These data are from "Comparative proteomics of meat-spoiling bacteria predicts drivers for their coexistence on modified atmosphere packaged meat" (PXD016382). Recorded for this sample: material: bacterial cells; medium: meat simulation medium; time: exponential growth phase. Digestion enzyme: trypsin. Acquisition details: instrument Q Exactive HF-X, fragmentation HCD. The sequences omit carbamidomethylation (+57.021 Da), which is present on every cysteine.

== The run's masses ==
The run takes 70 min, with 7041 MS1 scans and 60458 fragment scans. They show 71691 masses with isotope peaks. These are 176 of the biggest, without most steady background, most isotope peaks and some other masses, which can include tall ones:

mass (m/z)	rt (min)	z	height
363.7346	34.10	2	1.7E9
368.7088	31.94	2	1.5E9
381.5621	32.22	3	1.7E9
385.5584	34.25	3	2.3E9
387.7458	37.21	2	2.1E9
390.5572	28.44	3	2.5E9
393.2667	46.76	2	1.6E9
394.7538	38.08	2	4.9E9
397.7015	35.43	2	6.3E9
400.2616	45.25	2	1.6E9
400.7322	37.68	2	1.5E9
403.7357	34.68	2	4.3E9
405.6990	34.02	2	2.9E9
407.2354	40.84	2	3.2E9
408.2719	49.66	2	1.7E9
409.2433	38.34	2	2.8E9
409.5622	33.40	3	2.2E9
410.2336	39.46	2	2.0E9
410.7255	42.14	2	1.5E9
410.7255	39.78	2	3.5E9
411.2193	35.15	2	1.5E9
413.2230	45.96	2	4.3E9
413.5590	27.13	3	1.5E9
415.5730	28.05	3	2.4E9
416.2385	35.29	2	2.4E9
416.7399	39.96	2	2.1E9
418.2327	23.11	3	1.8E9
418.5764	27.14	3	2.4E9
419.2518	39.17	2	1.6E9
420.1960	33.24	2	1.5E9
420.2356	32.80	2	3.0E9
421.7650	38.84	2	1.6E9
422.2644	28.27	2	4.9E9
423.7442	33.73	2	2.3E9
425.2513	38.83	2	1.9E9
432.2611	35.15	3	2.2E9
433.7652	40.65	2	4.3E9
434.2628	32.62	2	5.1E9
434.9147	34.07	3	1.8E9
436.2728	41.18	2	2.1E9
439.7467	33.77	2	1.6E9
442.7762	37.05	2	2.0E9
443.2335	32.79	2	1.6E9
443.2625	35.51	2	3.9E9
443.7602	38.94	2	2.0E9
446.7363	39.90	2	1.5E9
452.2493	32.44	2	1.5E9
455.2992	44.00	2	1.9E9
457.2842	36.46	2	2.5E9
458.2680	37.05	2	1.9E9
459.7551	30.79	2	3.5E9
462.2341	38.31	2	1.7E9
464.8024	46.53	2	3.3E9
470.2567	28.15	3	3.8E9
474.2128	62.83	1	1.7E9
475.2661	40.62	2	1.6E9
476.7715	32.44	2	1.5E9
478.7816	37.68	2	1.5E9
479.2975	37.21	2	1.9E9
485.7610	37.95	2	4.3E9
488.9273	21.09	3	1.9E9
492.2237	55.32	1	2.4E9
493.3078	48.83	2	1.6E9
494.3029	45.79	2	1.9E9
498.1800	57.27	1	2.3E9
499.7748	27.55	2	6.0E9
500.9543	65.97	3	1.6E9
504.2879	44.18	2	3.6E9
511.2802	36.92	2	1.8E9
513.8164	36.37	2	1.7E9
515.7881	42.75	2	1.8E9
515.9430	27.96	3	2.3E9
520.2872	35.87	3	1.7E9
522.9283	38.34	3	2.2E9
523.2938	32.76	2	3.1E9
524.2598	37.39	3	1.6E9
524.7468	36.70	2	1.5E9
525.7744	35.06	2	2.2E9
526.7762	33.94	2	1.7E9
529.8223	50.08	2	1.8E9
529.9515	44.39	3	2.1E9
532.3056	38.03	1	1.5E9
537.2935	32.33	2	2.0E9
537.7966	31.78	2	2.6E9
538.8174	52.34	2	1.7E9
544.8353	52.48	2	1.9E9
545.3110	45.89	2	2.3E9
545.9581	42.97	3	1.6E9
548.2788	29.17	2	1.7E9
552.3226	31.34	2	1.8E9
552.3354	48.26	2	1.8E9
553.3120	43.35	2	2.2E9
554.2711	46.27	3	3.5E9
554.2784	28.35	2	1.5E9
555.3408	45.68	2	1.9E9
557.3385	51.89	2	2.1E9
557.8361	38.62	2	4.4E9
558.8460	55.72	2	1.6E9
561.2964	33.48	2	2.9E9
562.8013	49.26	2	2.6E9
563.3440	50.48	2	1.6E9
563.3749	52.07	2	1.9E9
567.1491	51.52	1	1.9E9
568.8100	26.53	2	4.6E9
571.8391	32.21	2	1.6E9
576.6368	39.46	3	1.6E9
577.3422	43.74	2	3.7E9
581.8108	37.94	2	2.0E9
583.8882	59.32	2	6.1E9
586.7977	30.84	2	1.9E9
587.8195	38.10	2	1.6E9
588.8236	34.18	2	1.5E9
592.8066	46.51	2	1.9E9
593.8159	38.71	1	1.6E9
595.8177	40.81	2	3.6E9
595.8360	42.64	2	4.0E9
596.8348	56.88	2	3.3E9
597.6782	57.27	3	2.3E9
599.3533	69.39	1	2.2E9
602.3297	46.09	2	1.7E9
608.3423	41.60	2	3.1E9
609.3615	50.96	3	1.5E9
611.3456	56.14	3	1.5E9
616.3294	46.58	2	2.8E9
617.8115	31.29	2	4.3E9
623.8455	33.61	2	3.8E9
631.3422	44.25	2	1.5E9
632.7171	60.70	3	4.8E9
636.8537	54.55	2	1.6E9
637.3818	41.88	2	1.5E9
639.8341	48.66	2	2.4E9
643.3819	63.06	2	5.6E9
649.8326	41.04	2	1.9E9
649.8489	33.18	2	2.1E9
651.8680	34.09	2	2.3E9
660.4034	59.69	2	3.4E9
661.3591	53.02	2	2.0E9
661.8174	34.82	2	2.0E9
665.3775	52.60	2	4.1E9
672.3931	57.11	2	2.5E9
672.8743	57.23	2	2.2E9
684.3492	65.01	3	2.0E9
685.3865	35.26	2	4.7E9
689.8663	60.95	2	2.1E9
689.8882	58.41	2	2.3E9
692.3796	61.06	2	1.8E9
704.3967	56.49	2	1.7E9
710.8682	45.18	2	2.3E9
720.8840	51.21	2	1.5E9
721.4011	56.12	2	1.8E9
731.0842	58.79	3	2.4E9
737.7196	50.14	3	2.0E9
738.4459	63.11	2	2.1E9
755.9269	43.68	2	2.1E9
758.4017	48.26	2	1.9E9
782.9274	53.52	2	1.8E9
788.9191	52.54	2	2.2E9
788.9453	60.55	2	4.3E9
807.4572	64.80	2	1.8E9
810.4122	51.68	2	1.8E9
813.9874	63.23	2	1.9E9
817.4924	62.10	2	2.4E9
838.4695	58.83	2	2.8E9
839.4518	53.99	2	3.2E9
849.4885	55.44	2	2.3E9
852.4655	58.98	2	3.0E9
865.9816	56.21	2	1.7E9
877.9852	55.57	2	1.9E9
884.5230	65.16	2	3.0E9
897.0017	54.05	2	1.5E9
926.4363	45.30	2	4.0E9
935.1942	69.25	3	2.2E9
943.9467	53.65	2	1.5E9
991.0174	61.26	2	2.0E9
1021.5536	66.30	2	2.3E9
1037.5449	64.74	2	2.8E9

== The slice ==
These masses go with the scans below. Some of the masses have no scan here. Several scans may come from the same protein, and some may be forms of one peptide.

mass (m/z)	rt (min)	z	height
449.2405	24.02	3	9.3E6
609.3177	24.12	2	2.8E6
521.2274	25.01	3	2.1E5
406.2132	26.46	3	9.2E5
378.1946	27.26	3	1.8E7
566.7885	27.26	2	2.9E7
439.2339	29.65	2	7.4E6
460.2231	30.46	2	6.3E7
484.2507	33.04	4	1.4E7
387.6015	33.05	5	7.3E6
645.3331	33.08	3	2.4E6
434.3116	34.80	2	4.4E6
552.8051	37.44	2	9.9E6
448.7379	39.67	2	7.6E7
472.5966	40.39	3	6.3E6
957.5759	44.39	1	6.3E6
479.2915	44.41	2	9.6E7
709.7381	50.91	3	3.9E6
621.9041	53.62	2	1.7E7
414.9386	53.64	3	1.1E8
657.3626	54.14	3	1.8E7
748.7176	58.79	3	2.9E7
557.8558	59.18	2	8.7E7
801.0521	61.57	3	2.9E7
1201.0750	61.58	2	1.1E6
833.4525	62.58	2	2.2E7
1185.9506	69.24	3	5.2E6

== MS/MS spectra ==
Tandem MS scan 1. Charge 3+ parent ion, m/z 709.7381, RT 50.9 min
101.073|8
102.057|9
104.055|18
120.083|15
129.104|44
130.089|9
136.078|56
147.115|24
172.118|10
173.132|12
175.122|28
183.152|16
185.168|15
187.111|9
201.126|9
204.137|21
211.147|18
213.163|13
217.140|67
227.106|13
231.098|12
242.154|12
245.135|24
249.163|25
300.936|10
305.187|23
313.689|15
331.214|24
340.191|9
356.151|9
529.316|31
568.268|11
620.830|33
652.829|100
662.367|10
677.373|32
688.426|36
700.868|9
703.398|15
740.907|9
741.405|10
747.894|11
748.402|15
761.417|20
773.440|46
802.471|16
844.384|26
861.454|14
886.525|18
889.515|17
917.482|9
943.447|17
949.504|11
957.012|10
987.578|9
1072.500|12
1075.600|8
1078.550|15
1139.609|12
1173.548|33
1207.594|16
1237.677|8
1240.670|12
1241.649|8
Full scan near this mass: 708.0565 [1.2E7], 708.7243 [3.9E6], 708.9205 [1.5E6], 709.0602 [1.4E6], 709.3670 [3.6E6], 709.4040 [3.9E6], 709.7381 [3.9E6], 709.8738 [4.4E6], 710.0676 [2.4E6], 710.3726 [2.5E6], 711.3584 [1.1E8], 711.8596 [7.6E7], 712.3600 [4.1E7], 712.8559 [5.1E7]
First choice: RLTSAPFLTSYKDVLETGK as its M+1 isotope
Match confidence: 90%
Source protein: tRNA (guanine-N(7)-)-methyltransferase (trmB, A0A1D2L712)
Peaks accounted for:
ion	m/z
immonium Y	136.078
b7	773.440
y1-H2O	129.104
y11(2+)	620.830
y12(2+)	677.373
b5	529.316
y1	147.115
y3	305.187
y2	204.137
y7	761.417
b8	886.525
y8	889.515
parent-H2O(3+)	703.398
b6(2+)	313.689
immonium F	120.083
y11	1240.670
y10	1139.609
b13(2+) M+1	741.405
b13(2+)	740.907
b9	987.578
immonium E	102.057
y2-NH3	187.111
y1-NH3	130.089
b11	1237.677

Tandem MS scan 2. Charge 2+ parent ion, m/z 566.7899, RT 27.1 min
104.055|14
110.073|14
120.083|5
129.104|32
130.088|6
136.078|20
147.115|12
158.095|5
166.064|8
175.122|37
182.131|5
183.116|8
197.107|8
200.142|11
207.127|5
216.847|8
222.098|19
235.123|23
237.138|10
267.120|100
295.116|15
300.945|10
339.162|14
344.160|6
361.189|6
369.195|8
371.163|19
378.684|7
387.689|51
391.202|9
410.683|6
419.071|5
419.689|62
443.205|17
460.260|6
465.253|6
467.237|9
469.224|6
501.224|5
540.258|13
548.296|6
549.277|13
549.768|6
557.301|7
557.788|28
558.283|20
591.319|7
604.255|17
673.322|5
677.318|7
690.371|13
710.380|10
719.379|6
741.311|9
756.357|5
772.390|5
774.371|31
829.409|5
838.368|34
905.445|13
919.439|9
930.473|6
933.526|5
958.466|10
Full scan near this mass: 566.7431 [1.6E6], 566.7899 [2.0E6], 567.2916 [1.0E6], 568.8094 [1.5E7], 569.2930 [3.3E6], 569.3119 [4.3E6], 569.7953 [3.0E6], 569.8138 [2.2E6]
First choice: GRNDMVVGER
Match confidence: 90%
Source protein: lipoate--protein ligase (lplJ, A0A1D2LUD1)
Peaks accounted for:
ion	m/z
y1	175.122
parent-H2O(2+)	557.788
parent-NH3(2+)	558.283
b4	443.205
immonium M	104.055
y6	690.371
b9	958.466
y8	919.439
b2-NH3	197.107
y4	460.260
y3	361.189
y3-NH3	344.160
y1-NH3	158.095
b6	673.322
b8	829.409
b7	772.390

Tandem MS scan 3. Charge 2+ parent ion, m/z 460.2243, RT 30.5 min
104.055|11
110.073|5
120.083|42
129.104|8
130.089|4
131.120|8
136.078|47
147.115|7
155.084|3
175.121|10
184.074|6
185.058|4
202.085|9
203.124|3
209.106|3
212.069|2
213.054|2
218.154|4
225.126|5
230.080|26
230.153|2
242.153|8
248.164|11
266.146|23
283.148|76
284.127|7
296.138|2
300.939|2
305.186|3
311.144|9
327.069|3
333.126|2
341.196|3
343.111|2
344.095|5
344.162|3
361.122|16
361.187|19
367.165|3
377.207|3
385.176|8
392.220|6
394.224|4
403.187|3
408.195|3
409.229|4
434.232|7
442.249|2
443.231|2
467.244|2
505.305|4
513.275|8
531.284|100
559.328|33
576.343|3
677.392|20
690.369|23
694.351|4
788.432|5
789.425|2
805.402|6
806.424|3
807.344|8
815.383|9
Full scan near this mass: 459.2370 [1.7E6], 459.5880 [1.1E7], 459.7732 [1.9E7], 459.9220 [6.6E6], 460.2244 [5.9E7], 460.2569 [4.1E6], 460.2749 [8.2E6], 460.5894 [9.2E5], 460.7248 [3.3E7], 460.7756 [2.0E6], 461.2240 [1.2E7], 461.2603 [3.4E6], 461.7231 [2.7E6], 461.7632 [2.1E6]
Against scan 2, the neutral mass is about 213.13 Da lighter. Recurring here: that scan's y1, y3 and y6. Shifted by that mass: that scan's b4 to 230.080 (b2 here).
First choice: NDMVVGER
Match confidence: 99%
Source protein: lipoate--protein ligase (lplJ, A0A1D2LUD1)
Peaks accounted for:
ion	m/z
y5	559.328
b2	230.080
y6	690.369
y3	361.187
b3	361.122
immonium M	104.055
y1	175.121
a2	202.085
y7	805.402
b3-NH3	344.095
y3-NH3	344.162
y4-NH3	443.231
y4-H2O	442.249
b3-H2O	343.111
a3	333.126
b2-NH3	213.054
b2-H2O	212.069

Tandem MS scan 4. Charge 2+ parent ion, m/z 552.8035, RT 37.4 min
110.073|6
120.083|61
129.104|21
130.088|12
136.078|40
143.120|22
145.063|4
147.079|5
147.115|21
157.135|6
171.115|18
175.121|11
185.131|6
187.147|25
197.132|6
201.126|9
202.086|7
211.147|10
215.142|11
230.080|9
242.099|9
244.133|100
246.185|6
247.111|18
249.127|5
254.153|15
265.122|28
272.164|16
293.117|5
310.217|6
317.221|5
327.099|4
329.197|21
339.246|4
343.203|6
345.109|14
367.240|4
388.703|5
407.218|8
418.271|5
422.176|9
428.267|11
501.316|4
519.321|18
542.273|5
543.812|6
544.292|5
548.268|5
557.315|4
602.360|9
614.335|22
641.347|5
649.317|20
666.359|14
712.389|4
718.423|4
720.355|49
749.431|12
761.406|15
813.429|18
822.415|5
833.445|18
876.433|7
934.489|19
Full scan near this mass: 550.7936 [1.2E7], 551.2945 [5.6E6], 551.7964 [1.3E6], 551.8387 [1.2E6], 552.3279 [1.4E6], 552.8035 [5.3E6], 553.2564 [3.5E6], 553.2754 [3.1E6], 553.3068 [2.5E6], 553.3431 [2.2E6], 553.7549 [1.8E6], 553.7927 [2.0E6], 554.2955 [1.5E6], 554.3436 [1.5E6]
First choice: ASLDSNIVSAK
Match confidence: 85%
Lower-ranked matches: another sequence or form, 15%
Source protein: TIGR03943 family protein (ycgQ, A0A1D2K3B0)
Peaks accounted for:
ion	m/z
y1	147.115
y8	833.445
b3	272.164
b3-H2O	254.153
y1-NH3	130.088
y2-NH3	201.126
parent-NH3(2+)	544.292
y7	718.423

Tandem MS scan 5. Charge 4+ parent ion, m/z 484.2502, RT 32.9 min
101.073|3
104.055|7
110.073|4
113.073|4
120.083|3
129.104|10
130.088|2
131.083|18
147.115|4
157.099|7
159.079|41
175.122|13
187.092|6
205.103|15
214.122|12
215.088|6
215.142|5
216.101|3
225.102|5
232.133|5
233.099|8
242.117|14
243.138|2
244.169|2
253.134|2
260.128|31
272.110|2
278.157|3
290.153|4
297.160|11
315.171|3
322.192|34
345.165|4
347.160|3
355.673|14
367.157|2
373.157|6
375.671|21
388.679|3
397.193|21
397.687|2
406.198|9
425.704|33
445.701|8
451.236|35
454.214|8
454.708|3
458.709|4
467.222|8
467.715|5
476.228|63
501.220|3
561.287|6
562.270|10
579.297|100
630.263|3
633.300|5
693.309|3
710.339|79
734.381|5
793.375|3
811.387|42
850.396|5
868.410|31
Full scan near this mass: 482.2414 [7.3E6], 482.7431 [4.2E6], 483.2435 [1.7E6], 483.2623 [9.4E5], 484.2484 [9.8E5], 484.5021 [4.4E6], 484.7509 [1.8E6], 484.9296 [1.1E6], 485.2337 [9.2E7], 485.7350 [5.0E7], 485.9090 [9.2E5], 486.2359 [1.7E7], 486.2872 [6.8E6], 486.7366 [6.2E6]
First choice: LESHPEHVIMKPEEMK
Match confidence: 90%
Source protein: tRNA (guanine-N(7)-)-methyltransferase (trmB, A0A1D2L712)
Peaks accounted for:
ion	m/z
y1-H2O	129.104
immonium M	104.055
a2	215.142
y5	633.300
y12(2+)	734.381
immonium H	110.073
y1	147.115
y2	278.157
y1-NH3	130.088
b2	243.138
Probable second peptide in the scan: TGTMQEFR (2+), giving b2 159.079, y1 175.122, b3 260.128, y2 322.192, y3 451.236, y4 579.297, y5 710.339, y6 811.387, y7 868.410

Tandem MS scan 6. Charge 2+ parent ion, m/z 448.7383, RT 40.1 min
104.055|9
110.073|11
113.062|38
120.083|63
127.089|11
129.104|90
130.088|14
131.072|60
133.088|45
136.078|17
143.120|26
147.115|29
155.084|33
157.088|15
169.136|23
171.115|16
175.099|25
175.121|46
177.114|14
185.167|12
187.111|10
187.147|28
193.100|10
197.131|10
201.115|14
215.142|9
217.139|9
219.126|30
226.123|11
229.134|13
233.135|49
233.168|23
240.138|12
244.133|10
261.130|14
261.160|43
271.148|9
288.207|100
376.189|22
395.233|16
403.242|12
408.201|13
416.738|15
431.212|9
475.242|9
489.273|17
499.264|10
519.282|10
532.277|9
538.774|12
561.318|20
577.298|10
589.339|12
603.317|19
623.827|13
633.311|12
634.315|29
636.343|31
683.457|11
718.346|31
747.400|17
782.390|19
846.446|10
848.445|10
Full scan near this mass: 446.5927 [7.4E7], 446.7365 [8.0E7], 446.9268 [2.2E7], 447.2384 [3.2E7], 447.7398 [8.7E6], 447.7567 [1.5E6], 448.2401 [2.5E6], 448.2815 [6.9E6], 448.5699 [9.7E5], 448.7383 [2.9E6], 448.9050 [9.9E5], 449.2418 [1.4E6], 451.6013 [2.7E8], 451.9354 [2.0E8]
First choice: M(+15.99)LFIDNK
Match confidence: 99%
Source protein: lipoate--protein ligase (lplJ, A0A1D2LUD1)
Peaks accounted for:
ion	m/z
y1-H2O	129.104
immonium F	120.083
a2	233.135
y2	261.160
y5	636.343
y1	147.115
y3	376.189
y4	489.273
parent-CH4SO(2+)	416.738
y1-NH3	130.088
b2	261.130
b3	408.201
b2-CH4SO	197.131
y2-NH3	244.133
immonium M	104.055

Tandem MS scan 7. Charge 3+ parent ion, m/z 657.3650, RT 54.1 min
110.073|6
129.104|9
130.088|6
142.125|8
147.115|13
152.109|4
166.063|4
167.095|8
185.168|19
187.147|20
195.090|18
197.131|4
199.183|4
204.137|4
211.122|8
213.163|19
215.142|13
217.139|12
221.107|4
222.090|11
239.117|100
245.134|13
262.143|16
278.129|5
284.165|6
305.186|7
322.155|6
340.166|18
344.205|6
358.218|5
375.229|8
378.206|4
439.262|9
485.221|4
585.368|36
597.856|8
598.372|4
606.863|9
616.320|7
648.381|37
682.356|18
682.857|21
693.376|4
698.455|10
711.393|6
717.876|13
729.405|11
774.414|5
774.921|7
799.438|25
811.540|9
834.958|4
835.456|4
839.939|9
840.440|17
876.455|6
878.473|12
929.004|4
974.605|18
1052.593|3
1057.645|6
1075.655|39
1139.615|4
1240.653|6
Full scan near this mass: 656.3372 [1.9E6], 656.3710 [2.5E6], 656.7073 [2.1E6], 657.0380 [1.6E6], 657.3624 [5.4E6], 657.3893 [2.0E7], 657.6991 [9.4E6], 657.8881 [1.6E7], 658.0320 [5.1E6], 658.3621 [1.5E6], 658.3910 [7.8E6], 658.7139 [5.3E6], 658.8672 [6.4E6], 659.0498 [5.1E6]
First choice: LTSAPFLTSYKDVLETGK
Match confidence: 99%
Source protein: tRNA (guanine-N(7)-)-methyltransferase (trmB, A0A1D2L712)
Peaks accounted for:
ion	m/z
y14(2+)	799.438
a2	187.147
y1	147.115
b2	215.142
y16(2+)	878.473
y1-H2O	129.104
y3	305.186
b3-H2O	284.165
y1-NH3	130.088
y11	1240.653
b2-H2O	197.131
y2	204.137
y15(2+) M+1	835.456
y17(2+)	929.004
y15(2+)	834.958
y10	1139.615
Probable second peptide in the scan: THTYLLPLLDK (2+), giving b2 239.117, y2 262.143, b3 340.166, y3 375.229, y5 585.368, b5 616.320, y6 698.455, b6 729.405, y7 811.540, y8 974.605, y9 1075.655

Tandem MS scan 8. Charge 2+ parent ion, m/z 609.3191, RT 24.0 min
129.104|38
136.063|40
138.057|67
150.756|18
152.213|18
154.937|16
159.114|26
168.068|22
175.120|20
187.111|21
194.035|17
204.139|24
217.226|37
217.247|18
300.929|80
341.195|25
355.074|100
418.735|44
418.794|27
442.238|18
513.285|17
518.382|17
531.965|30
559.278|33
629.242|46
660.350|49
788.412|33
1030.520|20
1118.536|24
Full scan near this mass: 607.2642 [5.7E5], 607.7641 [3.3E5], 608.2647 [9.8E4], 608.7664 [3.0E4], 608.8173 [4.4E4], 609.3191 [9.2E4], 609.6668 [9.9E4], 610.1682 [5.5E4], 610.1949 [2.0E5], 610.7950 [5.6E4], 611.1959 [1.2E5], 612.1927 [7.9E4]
First choice: VSGNAQFATHGK as its M+1 isotope
Match confidence: 99%
Source protein: lipoate--protein ligase (lplJ, A0A1D2LUD1)
Peaks accounted for:
ion	m/z
y6	660.350
y1-H2O	129.104
y11(2+)	559.278
y7	788.412
a2	159.114
y3	341.195
y2	204.139
b2	187.111
y10	1030.520
y4	442.238
y5	513.285

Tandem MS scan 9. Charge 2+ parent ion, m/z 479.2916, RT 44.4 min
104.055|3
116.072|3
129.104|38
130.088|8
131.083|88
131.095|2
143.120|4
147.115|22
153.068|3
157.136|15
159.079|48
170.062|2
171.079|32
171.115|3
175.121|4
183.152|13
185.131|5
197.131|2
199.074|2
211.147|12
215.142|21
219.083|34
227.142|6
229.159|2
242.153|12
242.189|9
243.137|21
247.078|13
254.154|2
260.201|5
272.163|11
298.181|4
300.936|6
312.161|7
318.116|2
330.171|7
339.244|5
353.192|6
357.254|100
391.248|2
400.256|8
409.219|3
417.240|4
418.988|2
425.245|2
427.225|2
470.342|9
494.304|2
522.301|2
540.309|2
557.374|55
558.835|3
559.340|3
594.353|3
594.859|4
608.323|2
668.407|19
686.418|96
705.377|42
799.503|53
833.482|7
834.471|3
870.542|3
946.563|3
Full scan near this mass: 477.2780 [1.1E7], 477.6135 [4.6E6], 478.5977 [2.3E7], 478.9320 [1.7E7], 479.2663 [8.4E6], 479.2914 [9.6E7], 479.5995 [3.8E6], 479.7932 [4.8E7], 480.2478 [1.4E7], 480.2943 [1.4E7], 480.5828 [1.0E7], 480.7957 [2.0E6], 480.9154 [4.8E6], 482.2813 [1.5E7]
First choice: SAIESLPIK
Match confidence: 99%
Source protein: lipoate--protein ligase (lplJ, A0A1D2LUD1)
Peaks accounted for:
ion	m/z
y3	357.254
y6	686.418
a2	131.083
y5	557.374
y7	799.503
b2	159.079
y1-H2O	129.104
y1	147.115
IE-CO internal	215.142
IE internal	243.137
y6-H2O	668.407
AI-CO internal	157.136
LP-CO internal	183.152
LP internal	211.147
b3	272.163
y2-H2O	242.189
y4	470.342
y1-NH3	130.088
y7(2+)	400.256
IES-H2O internal	312.161
IES internal	330.171
y3-H2O	339.244
AI internal	185.131
y2	260.201
SLP internal	298.181
y8	870.542
y7-H2O(2+)	391.248
b3-H2O	254.154
ESLP internal	427.225

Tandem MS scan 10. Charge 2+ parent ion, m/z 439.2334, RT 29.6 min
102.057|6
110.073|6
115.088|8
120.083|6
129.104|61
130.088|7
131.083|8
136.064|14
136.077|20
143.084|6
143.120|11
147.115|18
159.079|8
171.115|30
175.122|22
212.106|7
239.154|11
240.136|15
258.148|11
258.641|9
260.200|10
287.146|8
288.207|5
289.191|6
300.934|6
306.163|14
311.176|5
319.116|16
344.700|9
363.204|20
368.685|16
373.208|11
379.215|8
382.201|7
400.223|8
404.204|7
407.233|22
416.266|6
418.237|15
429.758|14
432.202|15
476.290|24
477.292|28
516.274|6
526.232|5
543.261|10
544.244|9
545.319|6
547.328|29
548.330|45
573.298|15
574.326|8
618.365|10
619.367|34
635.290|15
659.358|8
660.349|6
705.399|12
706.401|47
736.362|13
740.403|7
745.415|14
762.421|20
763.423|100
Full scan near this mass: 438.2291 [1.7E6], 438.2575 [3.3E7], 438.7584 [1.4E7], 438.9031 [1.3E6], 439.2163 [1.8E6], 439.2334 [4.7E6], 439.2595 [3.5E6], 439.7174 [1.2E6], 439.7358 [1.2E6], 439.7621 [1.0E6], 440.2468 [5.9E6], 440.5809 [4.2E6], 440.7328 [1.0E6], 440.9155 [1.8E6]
First choice: M(+15.99)GVNAELK
Match confidence: 90%
Source protein: lipoate--protein ligase (lplJ, A0A1D2LUD1)
Peaks accounted for:
ion	m/z
y1	147.115
b3-CH4SO	240.136
y2	260.200
y5	574.326
y1-NH3	130.088

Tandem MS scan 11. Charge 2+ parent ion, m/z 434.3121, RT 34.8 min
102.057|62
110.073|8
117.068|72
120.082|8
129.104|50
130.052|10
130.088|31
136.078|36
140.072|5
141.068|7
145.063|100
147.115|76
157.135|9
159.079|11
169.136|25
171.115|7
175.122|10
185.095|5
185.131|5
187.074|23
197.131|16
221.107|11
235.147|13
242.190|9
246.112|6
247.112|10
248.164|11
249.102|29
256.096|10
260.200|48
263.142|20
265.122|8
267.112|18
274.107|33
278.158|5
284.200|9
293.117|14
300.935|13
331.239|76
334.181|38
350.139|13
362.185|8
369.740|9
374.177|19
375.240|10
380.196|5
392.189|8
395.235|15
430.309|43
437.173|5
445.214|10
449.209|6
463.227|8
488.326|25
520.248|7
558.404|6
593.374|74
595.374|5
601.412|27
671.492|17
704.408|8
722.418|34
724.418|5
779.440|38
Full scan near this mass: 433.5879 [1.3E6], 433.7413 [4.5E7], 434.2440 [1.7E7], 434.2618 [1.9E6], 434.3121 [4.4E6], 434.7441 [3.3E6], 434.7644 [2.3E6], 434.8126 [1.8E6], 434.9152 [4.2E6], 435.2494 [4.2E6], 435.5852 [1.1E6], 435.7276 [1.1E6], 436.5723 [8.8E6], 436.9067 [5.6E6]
First choice: no confident match

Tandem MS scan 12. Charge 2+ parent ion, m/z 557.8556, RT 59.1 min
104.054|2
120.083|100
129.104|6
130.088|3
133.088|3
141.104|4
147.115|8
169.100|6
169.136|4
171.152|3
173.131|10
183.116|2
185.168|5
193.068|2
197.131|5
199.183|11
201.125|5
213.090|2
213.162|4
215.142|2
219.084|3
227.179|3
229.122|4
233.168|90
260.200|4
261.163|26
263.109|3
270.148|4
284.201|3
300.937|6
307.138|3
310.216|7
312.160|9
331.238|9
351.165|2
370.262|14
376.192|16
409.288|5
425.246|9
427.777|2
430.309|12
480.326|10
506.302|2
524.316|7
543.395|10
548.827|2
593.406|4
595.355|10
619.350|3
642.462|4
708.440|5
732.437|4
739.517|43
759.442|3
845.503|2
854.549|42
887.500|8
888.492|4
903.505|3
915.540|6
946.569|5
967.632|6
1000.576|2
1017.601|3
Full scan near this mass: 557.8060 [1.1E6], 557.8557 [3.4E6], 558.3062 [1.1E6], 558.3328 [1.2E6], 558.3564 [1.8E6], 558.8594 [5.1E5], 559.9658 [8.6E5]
First choice: FLDPVIVALK
Match confidence: 99%
Source protein: lipoate--protein ligase (lplJ, A0A1D2LUD1)
Peaks accounted for:
ion	m/z
immonium F	120.083
a2	233.168
y7	739.517
y8	854.549
b2	261.163
b3	376.192
y7(2+)	370.262
y4	430.309
PVIVA internal	480.326
y5	543.395
y3	331.238
LDPV internal	425.246
DPV internal	312.160
y1	147.115
PVI internal	310.216
y1-H2O	129.104
y9	967.632
PV internal	197.131
VI-CO internal	185.168
LD-CO internal	201.125
PVIV internal	409.288
PV-CO internal	169.136
PVIVAL internal	593.406
VI internal	213.162
LD internal	229.122
y6	642.462
y2	260.200
IVA internal	284.201
y1-NH3	130.088
y8(2+)	427.777
DP internal	213.090

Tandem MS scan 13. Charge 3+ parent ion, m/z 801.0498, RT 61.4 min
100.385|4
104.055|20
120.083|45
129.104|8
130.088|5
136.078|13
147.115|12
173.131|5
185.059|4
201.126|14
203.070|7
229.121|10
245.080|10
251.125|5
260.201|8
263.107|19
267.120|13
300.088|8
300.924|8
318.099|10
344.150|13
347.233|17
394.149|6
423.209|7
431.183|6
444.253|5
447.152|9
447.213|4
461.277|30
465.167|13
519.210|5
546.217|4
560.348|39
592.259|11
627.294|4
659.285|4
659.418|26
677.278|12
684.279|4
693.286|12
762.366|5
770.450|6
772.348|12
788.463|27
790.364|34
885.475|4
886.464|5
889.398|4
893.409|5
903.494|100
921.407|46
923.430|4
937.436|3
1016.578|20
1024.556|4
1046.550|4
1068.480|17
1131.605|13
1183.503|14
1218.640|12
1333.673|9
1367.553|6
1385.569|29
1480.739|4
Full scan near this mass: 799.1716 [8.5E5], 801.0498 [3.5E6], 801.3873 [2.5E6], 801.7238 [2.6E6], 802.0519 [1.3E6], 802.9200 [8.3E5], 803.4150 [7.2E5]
First choice: MYSHGTLMFDSDIDEVVNSLK
Match confidence: 99%
Source protein: lipoate--protein ligase (lplJ, A0A1D2LUD1)
Peaks accounted for:
ion	m/z
y8	903.494
b8	921.407
immonium F	120.083
y5	560.348
b7	790.364
y4	461.277
b12	1385.569
y7	788.463
y6	659.418
y9	1016.578
immonium M	104.055
FD internal	263.107
b9	1068.480
y3	347.233
SL internal	201.126
b10	1183.503
y10	1131.605
immonium Y	136.078
FDSD internal	465.167
a2	267.120
DID internal	344.150
y11	1218.640
y1	147.115
b7-H2O	772.348
b12(2+)	693.286
b6	677.278
b10(2+)	592.259
DE internal	245.080
DSD internal	318.099
DI internal	229.121
y12	1333.673
y1-H2O	129.104
y2	260.201
DSD-H2O internal	300.088
DS internal	203.070
MFD internal	394.149
DSDI internal	431.183
y7-H2O	770.450
b12-H2O	1367.553
y4-NH3	444.253
b4	519.210
y8-NH3	886.464
a7	762.366
y1-NH3	130.088
a8	893.409
SL-CO internal	173.131
b12-H2O(2+)	684.279
y8-H2O	885.475
DS-H2O internal	185.059
y13	1480.739

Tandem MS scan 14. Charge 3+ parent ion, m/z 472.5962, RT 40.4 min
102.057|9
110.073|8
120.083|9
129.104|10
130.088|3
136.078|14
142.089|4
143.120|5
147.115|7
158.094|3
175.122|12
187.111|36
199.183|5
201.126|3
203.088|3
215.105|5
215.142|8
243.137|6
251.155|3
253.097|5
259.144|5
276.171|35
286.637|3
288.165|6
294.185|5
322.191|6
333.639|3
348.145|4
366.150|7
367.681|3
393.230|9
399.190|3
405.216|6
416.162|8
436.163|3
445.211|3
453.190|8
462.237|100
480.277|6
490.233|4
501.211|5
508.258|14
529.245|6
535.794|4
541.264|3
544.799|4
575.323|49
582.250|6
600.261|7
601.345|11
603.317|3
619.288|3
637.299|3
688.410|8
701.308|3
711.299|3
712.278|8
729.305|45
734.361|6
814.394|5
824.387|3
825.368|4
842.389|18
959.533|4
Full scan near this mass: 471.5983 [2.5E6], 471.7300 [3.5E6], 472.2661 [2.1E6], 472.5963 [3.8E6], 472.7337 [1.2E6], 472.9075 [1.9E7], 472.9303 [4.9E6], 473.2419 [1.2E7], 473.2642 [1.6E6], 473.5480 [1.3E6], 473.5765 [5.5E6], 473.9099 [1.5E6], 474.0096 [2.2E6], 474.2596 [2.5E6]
First choice: DVLETGKEIHFK
Match confidence: 90%
Source protein: tRNA (guanine-N(7)-)-methyltransferase (trmB, A0A1D2L712)
Peaks accounted for:
ion	m/z
a2	187.111
y10(2+)	601.345
y1-H2O	129.104
immonium F	120.083
immonium E	102.057
immonium H	110.073
y1	147.115
y8(2+)	480.277
y2	294.185
b2	215.105
y9-H2O(2+)	535.794
y9(2+)	544.799
y1-NH3	130.088
Probable second peptide in the scan: NNHSFEIIGETR (3+), giving y1 175.122, y2 276.171, y3 405.216, b4 453.190, y4 462.237, y5 575.323, b5 600.261, y6 688.410, b6 729.305, b7 842.389

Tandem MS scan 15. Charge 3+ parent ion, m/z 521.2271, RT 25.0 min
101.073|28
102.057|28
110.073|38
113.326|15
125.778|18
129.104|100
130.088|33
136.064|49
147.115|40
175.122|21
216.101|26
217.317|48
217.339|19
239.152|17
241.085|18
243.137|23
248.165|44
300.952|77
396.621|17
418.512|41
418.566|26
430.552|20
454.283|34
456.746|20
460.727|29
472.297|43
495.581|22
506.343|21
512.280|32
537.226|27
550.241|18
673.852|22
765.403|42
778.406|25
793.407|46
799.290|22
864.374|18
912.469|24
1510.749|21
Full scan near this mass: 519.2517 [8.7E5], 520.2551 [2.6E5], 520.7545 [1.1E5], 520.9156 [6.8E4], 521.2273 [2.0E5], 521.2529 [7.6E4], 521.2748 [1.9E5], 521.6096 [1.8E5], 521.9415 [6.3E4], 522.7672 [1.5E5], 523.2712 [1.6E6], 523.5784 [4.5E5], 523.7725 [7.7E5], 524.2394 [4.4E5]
First choice: unknown

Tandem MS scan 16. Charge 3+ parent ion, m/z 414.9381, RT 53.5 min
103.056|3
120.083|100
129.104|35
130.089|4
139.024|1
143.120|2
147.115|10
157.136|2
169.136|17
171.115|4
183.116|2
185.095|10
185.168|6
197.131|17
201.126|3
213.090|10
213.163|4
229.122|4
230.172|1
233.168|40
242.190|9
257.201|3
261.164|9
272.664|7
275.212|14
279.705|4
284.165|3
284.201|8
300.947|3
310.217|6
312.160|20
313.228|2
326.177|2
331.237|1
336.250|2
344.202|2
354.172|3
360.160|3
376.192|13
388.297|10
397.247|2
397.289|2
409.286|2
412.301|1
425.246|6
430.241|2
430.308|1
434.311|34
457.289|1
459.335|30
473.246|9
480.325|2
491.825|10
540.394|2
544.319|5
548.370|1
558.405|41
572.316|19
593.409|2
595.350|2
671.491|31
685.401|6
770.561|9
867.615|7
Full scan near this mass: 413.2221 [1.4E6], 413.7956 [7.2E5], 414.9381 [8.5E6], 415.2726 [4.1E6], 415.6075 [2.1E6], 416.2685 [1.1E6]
Compared with scan 12, this peptide measures about 128.10 Da heavier. Recurring here: that scan's b2, b3 and y1. Moved by the same mass: that scan's y2 to 388.297 (y3 here), y3 to 459.335 (y4 here), y4 to 558.405 (y5 here), y5 to 671.491 (y6 here), y6 to 770.561 (y7 here).
First choice: FLDPVIVALKK
Match confidence: 99%
Source protein: lipoate--protein ligase (lplJ, A0A1D2LUD1)
Peaks accounted for:
ion	m/z
immonium F	120.083
y5	558.405
a2	233.168
y1-H2O	129.104
y8(2+)	434.311
y6	671.491
y4	459.335
DPV internal	312.160
b5	572.316
PV-CO internal	169.136
PV internal	197.131
y2	275.212
b3	376.192
y9(2+)	491.825
y3	388.297
DP-CO internal	185.095
DP internal	213.090
y1	147.115
LK internal	242.190
b4	473.246
y7	770.561
b2	261.164
IVA internal	284.201
y8	867.615
PVI internal	310.217
LDPV internal	425.246
VI-CO internal	185.168
b6	685.401
a5	544.319
LD internal	229.122
y5(2+)	279.705
VI internal	213.163
y1-NH3	130.089
VA internal	171.115
LD-CO internal	201.126
y2-H2O	257.201
PVIVA internal	480.325
VA-CO internal	143.120
ALK internal	313.228
y6(2+)	336.250
IVAL internal	397.289
PVIV internal	409.286
PVIVAL internal	593.409
LDP internal	326.177
y10(2+)	548.370
VALK internal	412.301
y4(2+)	230.172

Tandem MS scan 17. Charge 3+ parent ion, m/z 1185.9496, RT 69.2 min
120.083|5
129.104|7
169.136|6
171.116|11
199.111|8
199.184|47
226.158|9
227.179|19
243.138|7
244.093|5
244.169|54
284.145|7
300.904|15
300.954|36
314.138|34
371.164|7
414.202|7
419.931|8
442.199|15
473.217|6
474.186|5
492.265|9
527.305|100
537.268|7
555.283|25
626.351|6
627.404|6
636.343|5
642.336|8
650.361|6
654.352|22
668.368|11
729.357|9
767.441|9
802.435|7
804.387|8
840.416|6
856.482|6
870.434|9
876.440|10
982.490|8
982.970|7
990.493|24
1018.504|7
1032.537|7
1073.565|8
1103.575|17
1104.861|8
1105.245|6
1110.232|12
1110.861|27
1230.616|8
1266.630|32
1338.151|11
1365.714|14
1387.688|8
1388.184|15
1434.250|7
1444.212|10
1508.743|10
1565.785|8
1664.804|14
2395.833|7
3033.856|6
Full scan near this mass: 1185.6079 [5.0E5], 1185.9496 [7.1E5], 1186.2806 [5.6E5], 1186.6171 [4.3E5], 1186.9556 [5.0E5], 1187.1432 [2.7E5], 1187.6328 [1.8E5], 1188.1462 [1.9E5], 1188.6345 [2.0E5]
First choice: LLPTDGALVSEFFEKGEIDQVYLNFSDPWPK as its M+1 isotope
Match confidence: 90%
Source protein: tRNA (guanine-N(7)-)-methyltransferase (trmB, A0A1D2L712)
Peaks accounted for:
ion	m/z
y4	527.305
y2	244.169
a2	199.184
PTD internal	314.138
y10	1266.630
PTDGAL internal	555.283
y8	990.493
b2	227.179
y9	1103.575
PTDGA internal	442.199
y23(2+) M+1	1388.184
y29(2+)	1664.804
y11	1365.714
y22(2+)	1338.151
PT-CO internal	171.116
b7	668.368
y24(2+)	1444.212
y7	876.440
y2-H2O	226.158
y6	729.357
PT internal	199.111
y27(2+)	1565.785
y23(2+)	1387.688
y5	642.336
PW internal	284.145
y17(2+)	1018.504
y1-H2O	129.104
EI internal	243.138
b7-H2O	650.361
immonium F	120.083
DQ internal	244.093

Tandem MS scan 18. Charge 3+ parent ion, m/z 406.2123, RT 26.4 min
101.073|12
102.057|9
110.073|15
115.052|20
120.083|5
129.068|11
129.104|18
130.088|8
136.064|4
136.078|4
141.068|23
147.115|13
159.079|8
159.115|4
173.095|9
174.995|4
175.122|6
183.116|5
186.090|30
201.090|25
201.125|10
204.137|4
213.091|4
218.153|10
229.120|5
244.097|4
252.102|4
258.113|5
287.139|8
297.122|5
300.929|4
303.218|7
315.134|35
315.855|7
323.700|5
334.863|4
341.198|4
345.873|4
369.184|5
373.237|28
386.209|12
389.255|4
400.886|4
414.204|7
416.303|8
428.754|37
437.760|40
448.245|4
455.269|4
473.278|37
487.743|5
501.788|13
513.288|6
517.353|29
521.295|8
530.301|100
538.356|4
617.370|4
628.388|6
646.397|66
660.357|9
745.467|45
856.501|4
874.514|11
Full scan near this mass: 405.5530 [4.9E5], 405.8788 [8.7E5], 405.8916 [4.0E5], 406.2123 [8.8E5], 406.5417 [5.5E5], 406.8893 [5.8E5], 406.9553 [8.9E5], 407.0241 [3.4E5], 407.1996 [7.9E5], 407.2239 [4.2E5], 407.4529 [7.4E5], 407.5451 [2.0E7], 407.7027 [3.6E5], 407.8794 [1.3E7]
First choice: VSGNAQFATHGK
Match confidence: 90%
Source protein: lipoate--protein ligase (lplJ, A0A1D2LUD1)
Peaks accounted for:
ion	m/z
y1-H2O	129.104
immonium H	110.073
y1	147.115
immonium Q	101.073
y6	660.357
y1-NH3	130.088
y5	513.288
immonium F	120.083
a2	159.115
y3	341.198
y2	204.137

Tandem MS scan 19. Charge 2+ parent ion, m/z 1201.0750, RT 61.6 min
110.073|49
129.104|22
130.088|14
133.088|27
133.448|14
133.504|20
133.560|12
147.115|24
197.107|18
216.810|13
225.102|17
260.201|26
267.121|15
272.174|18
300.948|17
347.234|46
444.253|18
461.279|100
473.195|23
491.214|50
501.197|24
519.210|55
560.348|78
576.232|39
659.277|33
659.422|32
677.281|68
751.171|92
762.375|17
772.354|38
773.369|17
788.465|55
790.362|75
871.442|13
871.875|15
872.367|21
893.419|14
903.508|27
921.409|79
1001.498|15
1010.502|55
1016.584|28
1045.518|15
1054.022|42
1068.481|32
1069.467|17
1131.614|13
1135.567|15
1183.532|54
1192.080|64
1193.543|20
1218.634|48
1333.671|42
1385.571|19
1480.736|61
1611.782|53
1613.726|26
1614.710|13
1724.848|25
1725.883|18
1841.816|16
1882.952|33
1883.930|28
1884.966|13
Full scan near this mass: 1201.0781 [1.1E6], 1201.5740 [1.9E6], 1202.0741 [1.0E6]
The same neutral mass as scan 13, in a different charge state and at about the same time. Shared peaks include scan 13's y5, y6, y7, y9, y10, y11, y12 and y13.
First choice: MYSHGTLMFDSDIDEVVNSLK
Match confidence: 99%
Source protein: lipoate--protein ligase (lplJ, A0A1D2LUD1)
Peaks accounted for:
ion	m/z
y4	461.279
b8	921.409
y5	560.348
b7	790.362
b6	677.281
y13	1480.736
b4	519.210
y7	788.465
y18(2+)	1010.502
y14	1611.782
a4	491.214
immonium H	110.073
y11	1218.634
y3	347.234
y12	1333.671
y19(2+)	1054.022
b5	576.232
b7-H2O	772.354
y17	1882.952
b9	1068.481
y6	659.422
y9	1016.584
y2	260.201
y1	147.115
b4-H2O	501.197
DIDE internal	473.195
y1-H2O	129.104
b12	1385.571
y4-NH3	444.253
SH-CO internal	197.107
SH internal	225.102
a7	762.375
b16	1841.816
a2	267.121
b15(2+)	871.875
y18-H2O(2+)	1001.498
a8	893.419
y1-NH3	130.088
y10	1131.614

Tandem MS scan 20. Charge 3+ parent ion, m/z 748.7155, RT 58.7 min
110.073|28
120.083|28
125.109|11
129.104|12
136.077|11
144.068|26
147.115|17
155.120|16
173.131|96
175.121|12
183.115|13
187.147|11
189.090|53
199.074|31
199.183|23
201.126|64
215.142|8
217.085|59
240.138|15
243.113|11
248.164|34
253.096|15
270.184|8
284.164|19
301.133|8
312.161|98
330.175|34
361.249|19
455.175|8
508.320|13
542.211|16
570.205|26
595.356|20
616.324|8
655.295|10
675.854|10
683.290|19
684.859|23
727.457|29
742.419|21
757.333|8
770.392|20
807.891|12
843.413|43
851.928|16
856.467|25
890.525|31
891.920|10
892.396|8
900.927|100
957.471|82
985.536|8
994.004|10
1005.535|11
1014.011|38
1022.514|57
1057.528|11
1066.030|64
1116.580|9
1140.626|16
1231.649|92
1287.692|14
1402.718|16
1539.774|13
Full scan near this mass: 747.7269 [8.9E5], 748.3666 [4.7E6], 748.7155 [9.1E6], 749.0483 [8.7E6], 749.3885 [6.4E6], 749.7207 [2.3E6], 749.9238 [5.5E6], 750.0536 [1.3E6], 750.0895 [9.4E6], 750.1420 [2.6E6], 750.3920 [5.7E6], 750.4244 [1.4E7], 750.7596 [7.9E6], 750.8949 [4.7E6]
First choice: LSGGGAVYHDFGNLNFSFLTK
Match confidence: 99%
Source protein: lipoate--protein ligase (lplJ, A0A1D2LUD1)
Peaks accounted for:
ion	m/z
a2	173.131
b2	201.126
y20(2+)	1066.030
y19(2+)	1022.514
y14-NH3(2+)	843.413
y2	248.164
immonium F	120.083
immonium H	110.073
y7	856.467
y6	742.419
y5	595.356
y13(2+)	770.392
y3	361.249
y1	147.115
y12	1402.718
y14(2+)	851.928
y10	1140.626
b3-H2O	240.138
y11	1287.692
y13	1539.774
y4	508.320
b2-H2O	183.115
y1-H2O	129.104
immonium Y	136.077
GGGA internal	243.113
y18(2+)	994.004

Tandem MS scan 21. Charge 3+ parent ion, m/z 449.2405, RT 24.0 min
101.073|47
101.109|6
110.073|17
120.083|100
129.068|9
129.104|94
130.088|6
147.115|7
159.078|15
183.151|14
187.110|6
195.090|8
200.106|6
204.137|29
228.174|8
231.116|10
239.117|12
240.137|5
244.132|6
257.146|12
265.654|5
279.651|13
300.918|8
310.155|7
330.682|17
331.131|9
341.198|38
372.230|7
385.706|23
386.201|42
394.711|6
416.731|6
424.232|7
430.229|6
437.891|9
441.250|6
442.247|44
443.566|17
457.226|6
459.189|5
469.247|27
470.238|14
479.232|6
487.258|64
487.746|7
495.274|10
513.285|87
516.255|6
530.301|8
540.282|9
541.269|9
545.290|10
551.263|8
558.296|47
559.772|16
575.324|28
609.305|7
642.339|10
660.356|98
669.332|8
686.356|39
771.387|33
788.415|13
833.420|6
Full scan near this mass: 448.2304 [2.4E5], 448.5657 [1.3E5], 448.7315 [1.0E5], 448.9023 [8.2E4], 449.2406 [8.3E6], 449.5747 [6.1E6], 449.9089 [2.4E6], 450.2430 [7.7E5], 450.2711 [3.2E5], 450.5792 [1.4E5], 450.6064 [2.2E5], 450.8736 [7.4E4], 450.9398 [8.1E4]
Against scan 18, the neutral mass is about 129.08 Da heavier. The peaks in common include scan 18's y1, y2, y3, y5 and y6.
First choice: KVSGN(+0.98)AQFATHGK
Match confidence: 99%
Source protein: lipoate--protein ligase (lplJ, A0A1D2LUD1)
Peaks accounted for:
ion	m/z
immonium F	120.083
y6	660.356
y1-H2O	129.104
y5	513.285
b5	487.258
b6	558.296
immonium Q	101.073
y4	442.247
y7-NH3(2+)	386.201
b7	686.356
y3	341.198
y7-NH3	771.387
y2	204.137
b5-H2O	469.247
y7-H2O(2+)	385.706
immonium H	110.073
y6(2+)	330.682
parent-NH3(3+)	443.566
y11(2+)	559.772
y7	788.415
b6(2+)	279.651
TH internal	239.117
y5(2+)	257.146
y5-H2O	495.274
y6-H2O	642.339
SGN(+0.98)A internal	331.131
b6-H2O	540.282
b6-NH3	541.269
HG internal	195.090
b2	228.174
y11-NH3(2+)	551.263
a6	530.301
b7-NH3	669.332
y9(2+)	487.746
y12(2+)	609.305
ATH internal	310.155
b4	372.230
y1	147.115
y4-H2O	424.232
y2-NH3	187.110
FATH internal	457.226
AQ internal	200.106
y7(2+)	394.711
y9-NH3(2+)	479.232
y10(2+)	516.255
y8(2+)	430.229
b5(2+)	244.132
y1-NH3	130.088
a1	101.109
b8	833.420

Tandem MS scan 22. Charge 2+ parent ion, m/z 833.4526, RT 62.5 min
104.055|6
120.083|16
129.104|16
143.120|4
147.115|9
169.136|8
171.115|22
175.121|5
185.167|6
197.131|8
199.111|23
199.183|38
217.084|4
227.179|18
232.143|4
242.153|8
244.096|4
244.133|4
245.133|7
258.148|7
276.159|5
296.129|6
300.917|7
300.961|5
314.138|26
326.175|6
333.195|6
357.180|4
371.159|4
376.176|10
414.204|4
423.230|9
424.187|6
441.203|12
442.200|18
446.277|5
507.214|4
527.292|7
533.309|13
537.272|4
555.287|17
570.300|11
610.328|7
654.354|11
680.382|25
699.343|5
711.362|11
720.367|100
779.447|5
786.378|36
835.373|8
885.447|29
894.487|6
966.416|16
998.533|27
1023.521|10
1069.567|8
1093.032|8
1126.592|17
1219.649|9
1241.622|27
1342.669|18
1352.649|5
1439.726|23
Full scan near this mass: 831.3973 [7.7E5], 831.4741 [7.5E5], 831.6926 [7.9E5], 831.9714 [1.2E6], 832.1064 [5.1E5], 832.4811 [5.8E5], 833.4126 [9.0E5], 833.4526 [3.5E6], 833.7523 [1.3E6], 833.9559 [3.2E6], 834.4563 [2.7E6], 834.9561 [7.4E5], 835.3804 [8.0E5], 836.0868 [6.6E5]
First choice: LLPTDGALVSEFFEK
Match confidence: 99%
Source protein: tRNA (guanine-N(7)-)-methyltransferase (trmB, A0A1D2L712)
Peaks accounted for:
ion	m/z
y13(2+)	720.367
a2	199.183
y6	786.378
y7	885.447
y11	1241.622
y8	998.533
PTD internal	314.138
PT internal	199.111
y13	1439.726
PT-CO internal	171.115
PTDGA internal	442.200
y12	1342.669
b2	227.179
y10	1126.592
y10-NH3(2+)	555.287
y1-H2O	129.104
immonium F	120.083
y13-H2O(2+)	711.362
y4	570.300
y1	147.115
y3	423.230
y9	1069.567
GAL internal	242.153
y2-H2O	258.148
PTD-H2O internal	296.129
y2	276.159
y5	699.343
PTDG internal	371.159
TD internal	217.084
DGAL internal	357.180
DGA internal	244.096

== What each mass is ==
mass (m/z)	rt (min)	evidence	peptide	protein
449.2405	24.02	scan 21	KVSGN(+0.98)AQFATHGK	lplJ
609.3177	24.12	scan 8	VSGNAQFATHGK as its M+1 isotope	lplJ
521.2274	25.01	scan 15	not assigned	-
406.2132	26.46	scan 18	VSGNAQFATHGK	lplJ
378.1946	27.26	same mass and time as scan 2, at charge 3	GRNDMVVGER	lplJ
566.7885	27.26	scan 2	GRNDMVVGER	lplJ
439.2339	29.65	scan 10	M(+15.99)GVNAELK	lplJ
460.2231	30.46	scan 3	NDMVVGER	lplJ
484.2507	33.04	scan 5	LESHPEHVIMKPEEMK	trmB
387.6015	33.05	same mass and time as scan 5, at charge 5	LESHPEHVIMKPEEMK	trmB
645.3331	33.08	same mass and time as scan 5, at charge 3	LESHPEHVIMKPEEMK	trmB
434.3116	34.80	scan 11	not assigned	-
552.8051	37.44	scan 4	ASLDSNIVSAK	ycgQ
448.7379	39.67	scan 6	M(+15.99)LFIDNK	lplJ
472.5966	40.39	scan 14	DVLETGKEIHFK	trmB
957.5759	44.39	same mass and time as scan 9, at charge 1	SAIESLPIK	lplJ
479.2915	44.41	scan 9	SAIESLPIK	lplJ
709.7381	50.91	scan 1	RLTSAPFLTSYKDVLETGK as its M+1 isotope	trmB
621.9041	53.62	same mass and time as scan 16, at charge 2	FLDPVIVALKK	lplJ
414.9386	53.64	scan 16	FLDPVIVALKK	lplJ
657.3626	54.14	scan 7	LTSAPFLTSYKDVLETGK	trmB
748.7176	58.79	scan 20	LSGGGAVYHDFGNLNFSFLTK	lplJ
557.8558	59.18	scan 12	FLDPVIVALK	lplJ
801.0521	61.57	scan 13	MYSHGTLMFDSDIDEVVNSLK	lplJ
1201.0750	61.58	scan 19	MYSHGTLMFDSDIDEVVNSLK	lplJ
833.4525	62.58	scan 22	LLPTDGALVSEFFEK	trmB
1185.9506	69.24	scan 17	LLPTDGALVSEFFEKGEIDQVYLNFSDPWPK as its M+1 isotope	trmB

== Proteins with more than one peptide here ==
- Scans 1, 5, 7, 14, 17 and 22: 6 peptides of tRNA (guanine-N(7)-)-methyltransferase (trmB, A0A1D2L712). These scans cover residues 13-28, 92-122 and 129-152 of its 212 residues.
- Scans 2, 3, 6, 8, 9, 10, 12, 13, 16, 18, 19, 20 and 21: 11 peptides of lipoate--protein ligase (lplJ, A0A1D2LUD1). These scans cover residues 1-7, 70-90, 102-164 and 307-315 of its 331 residues.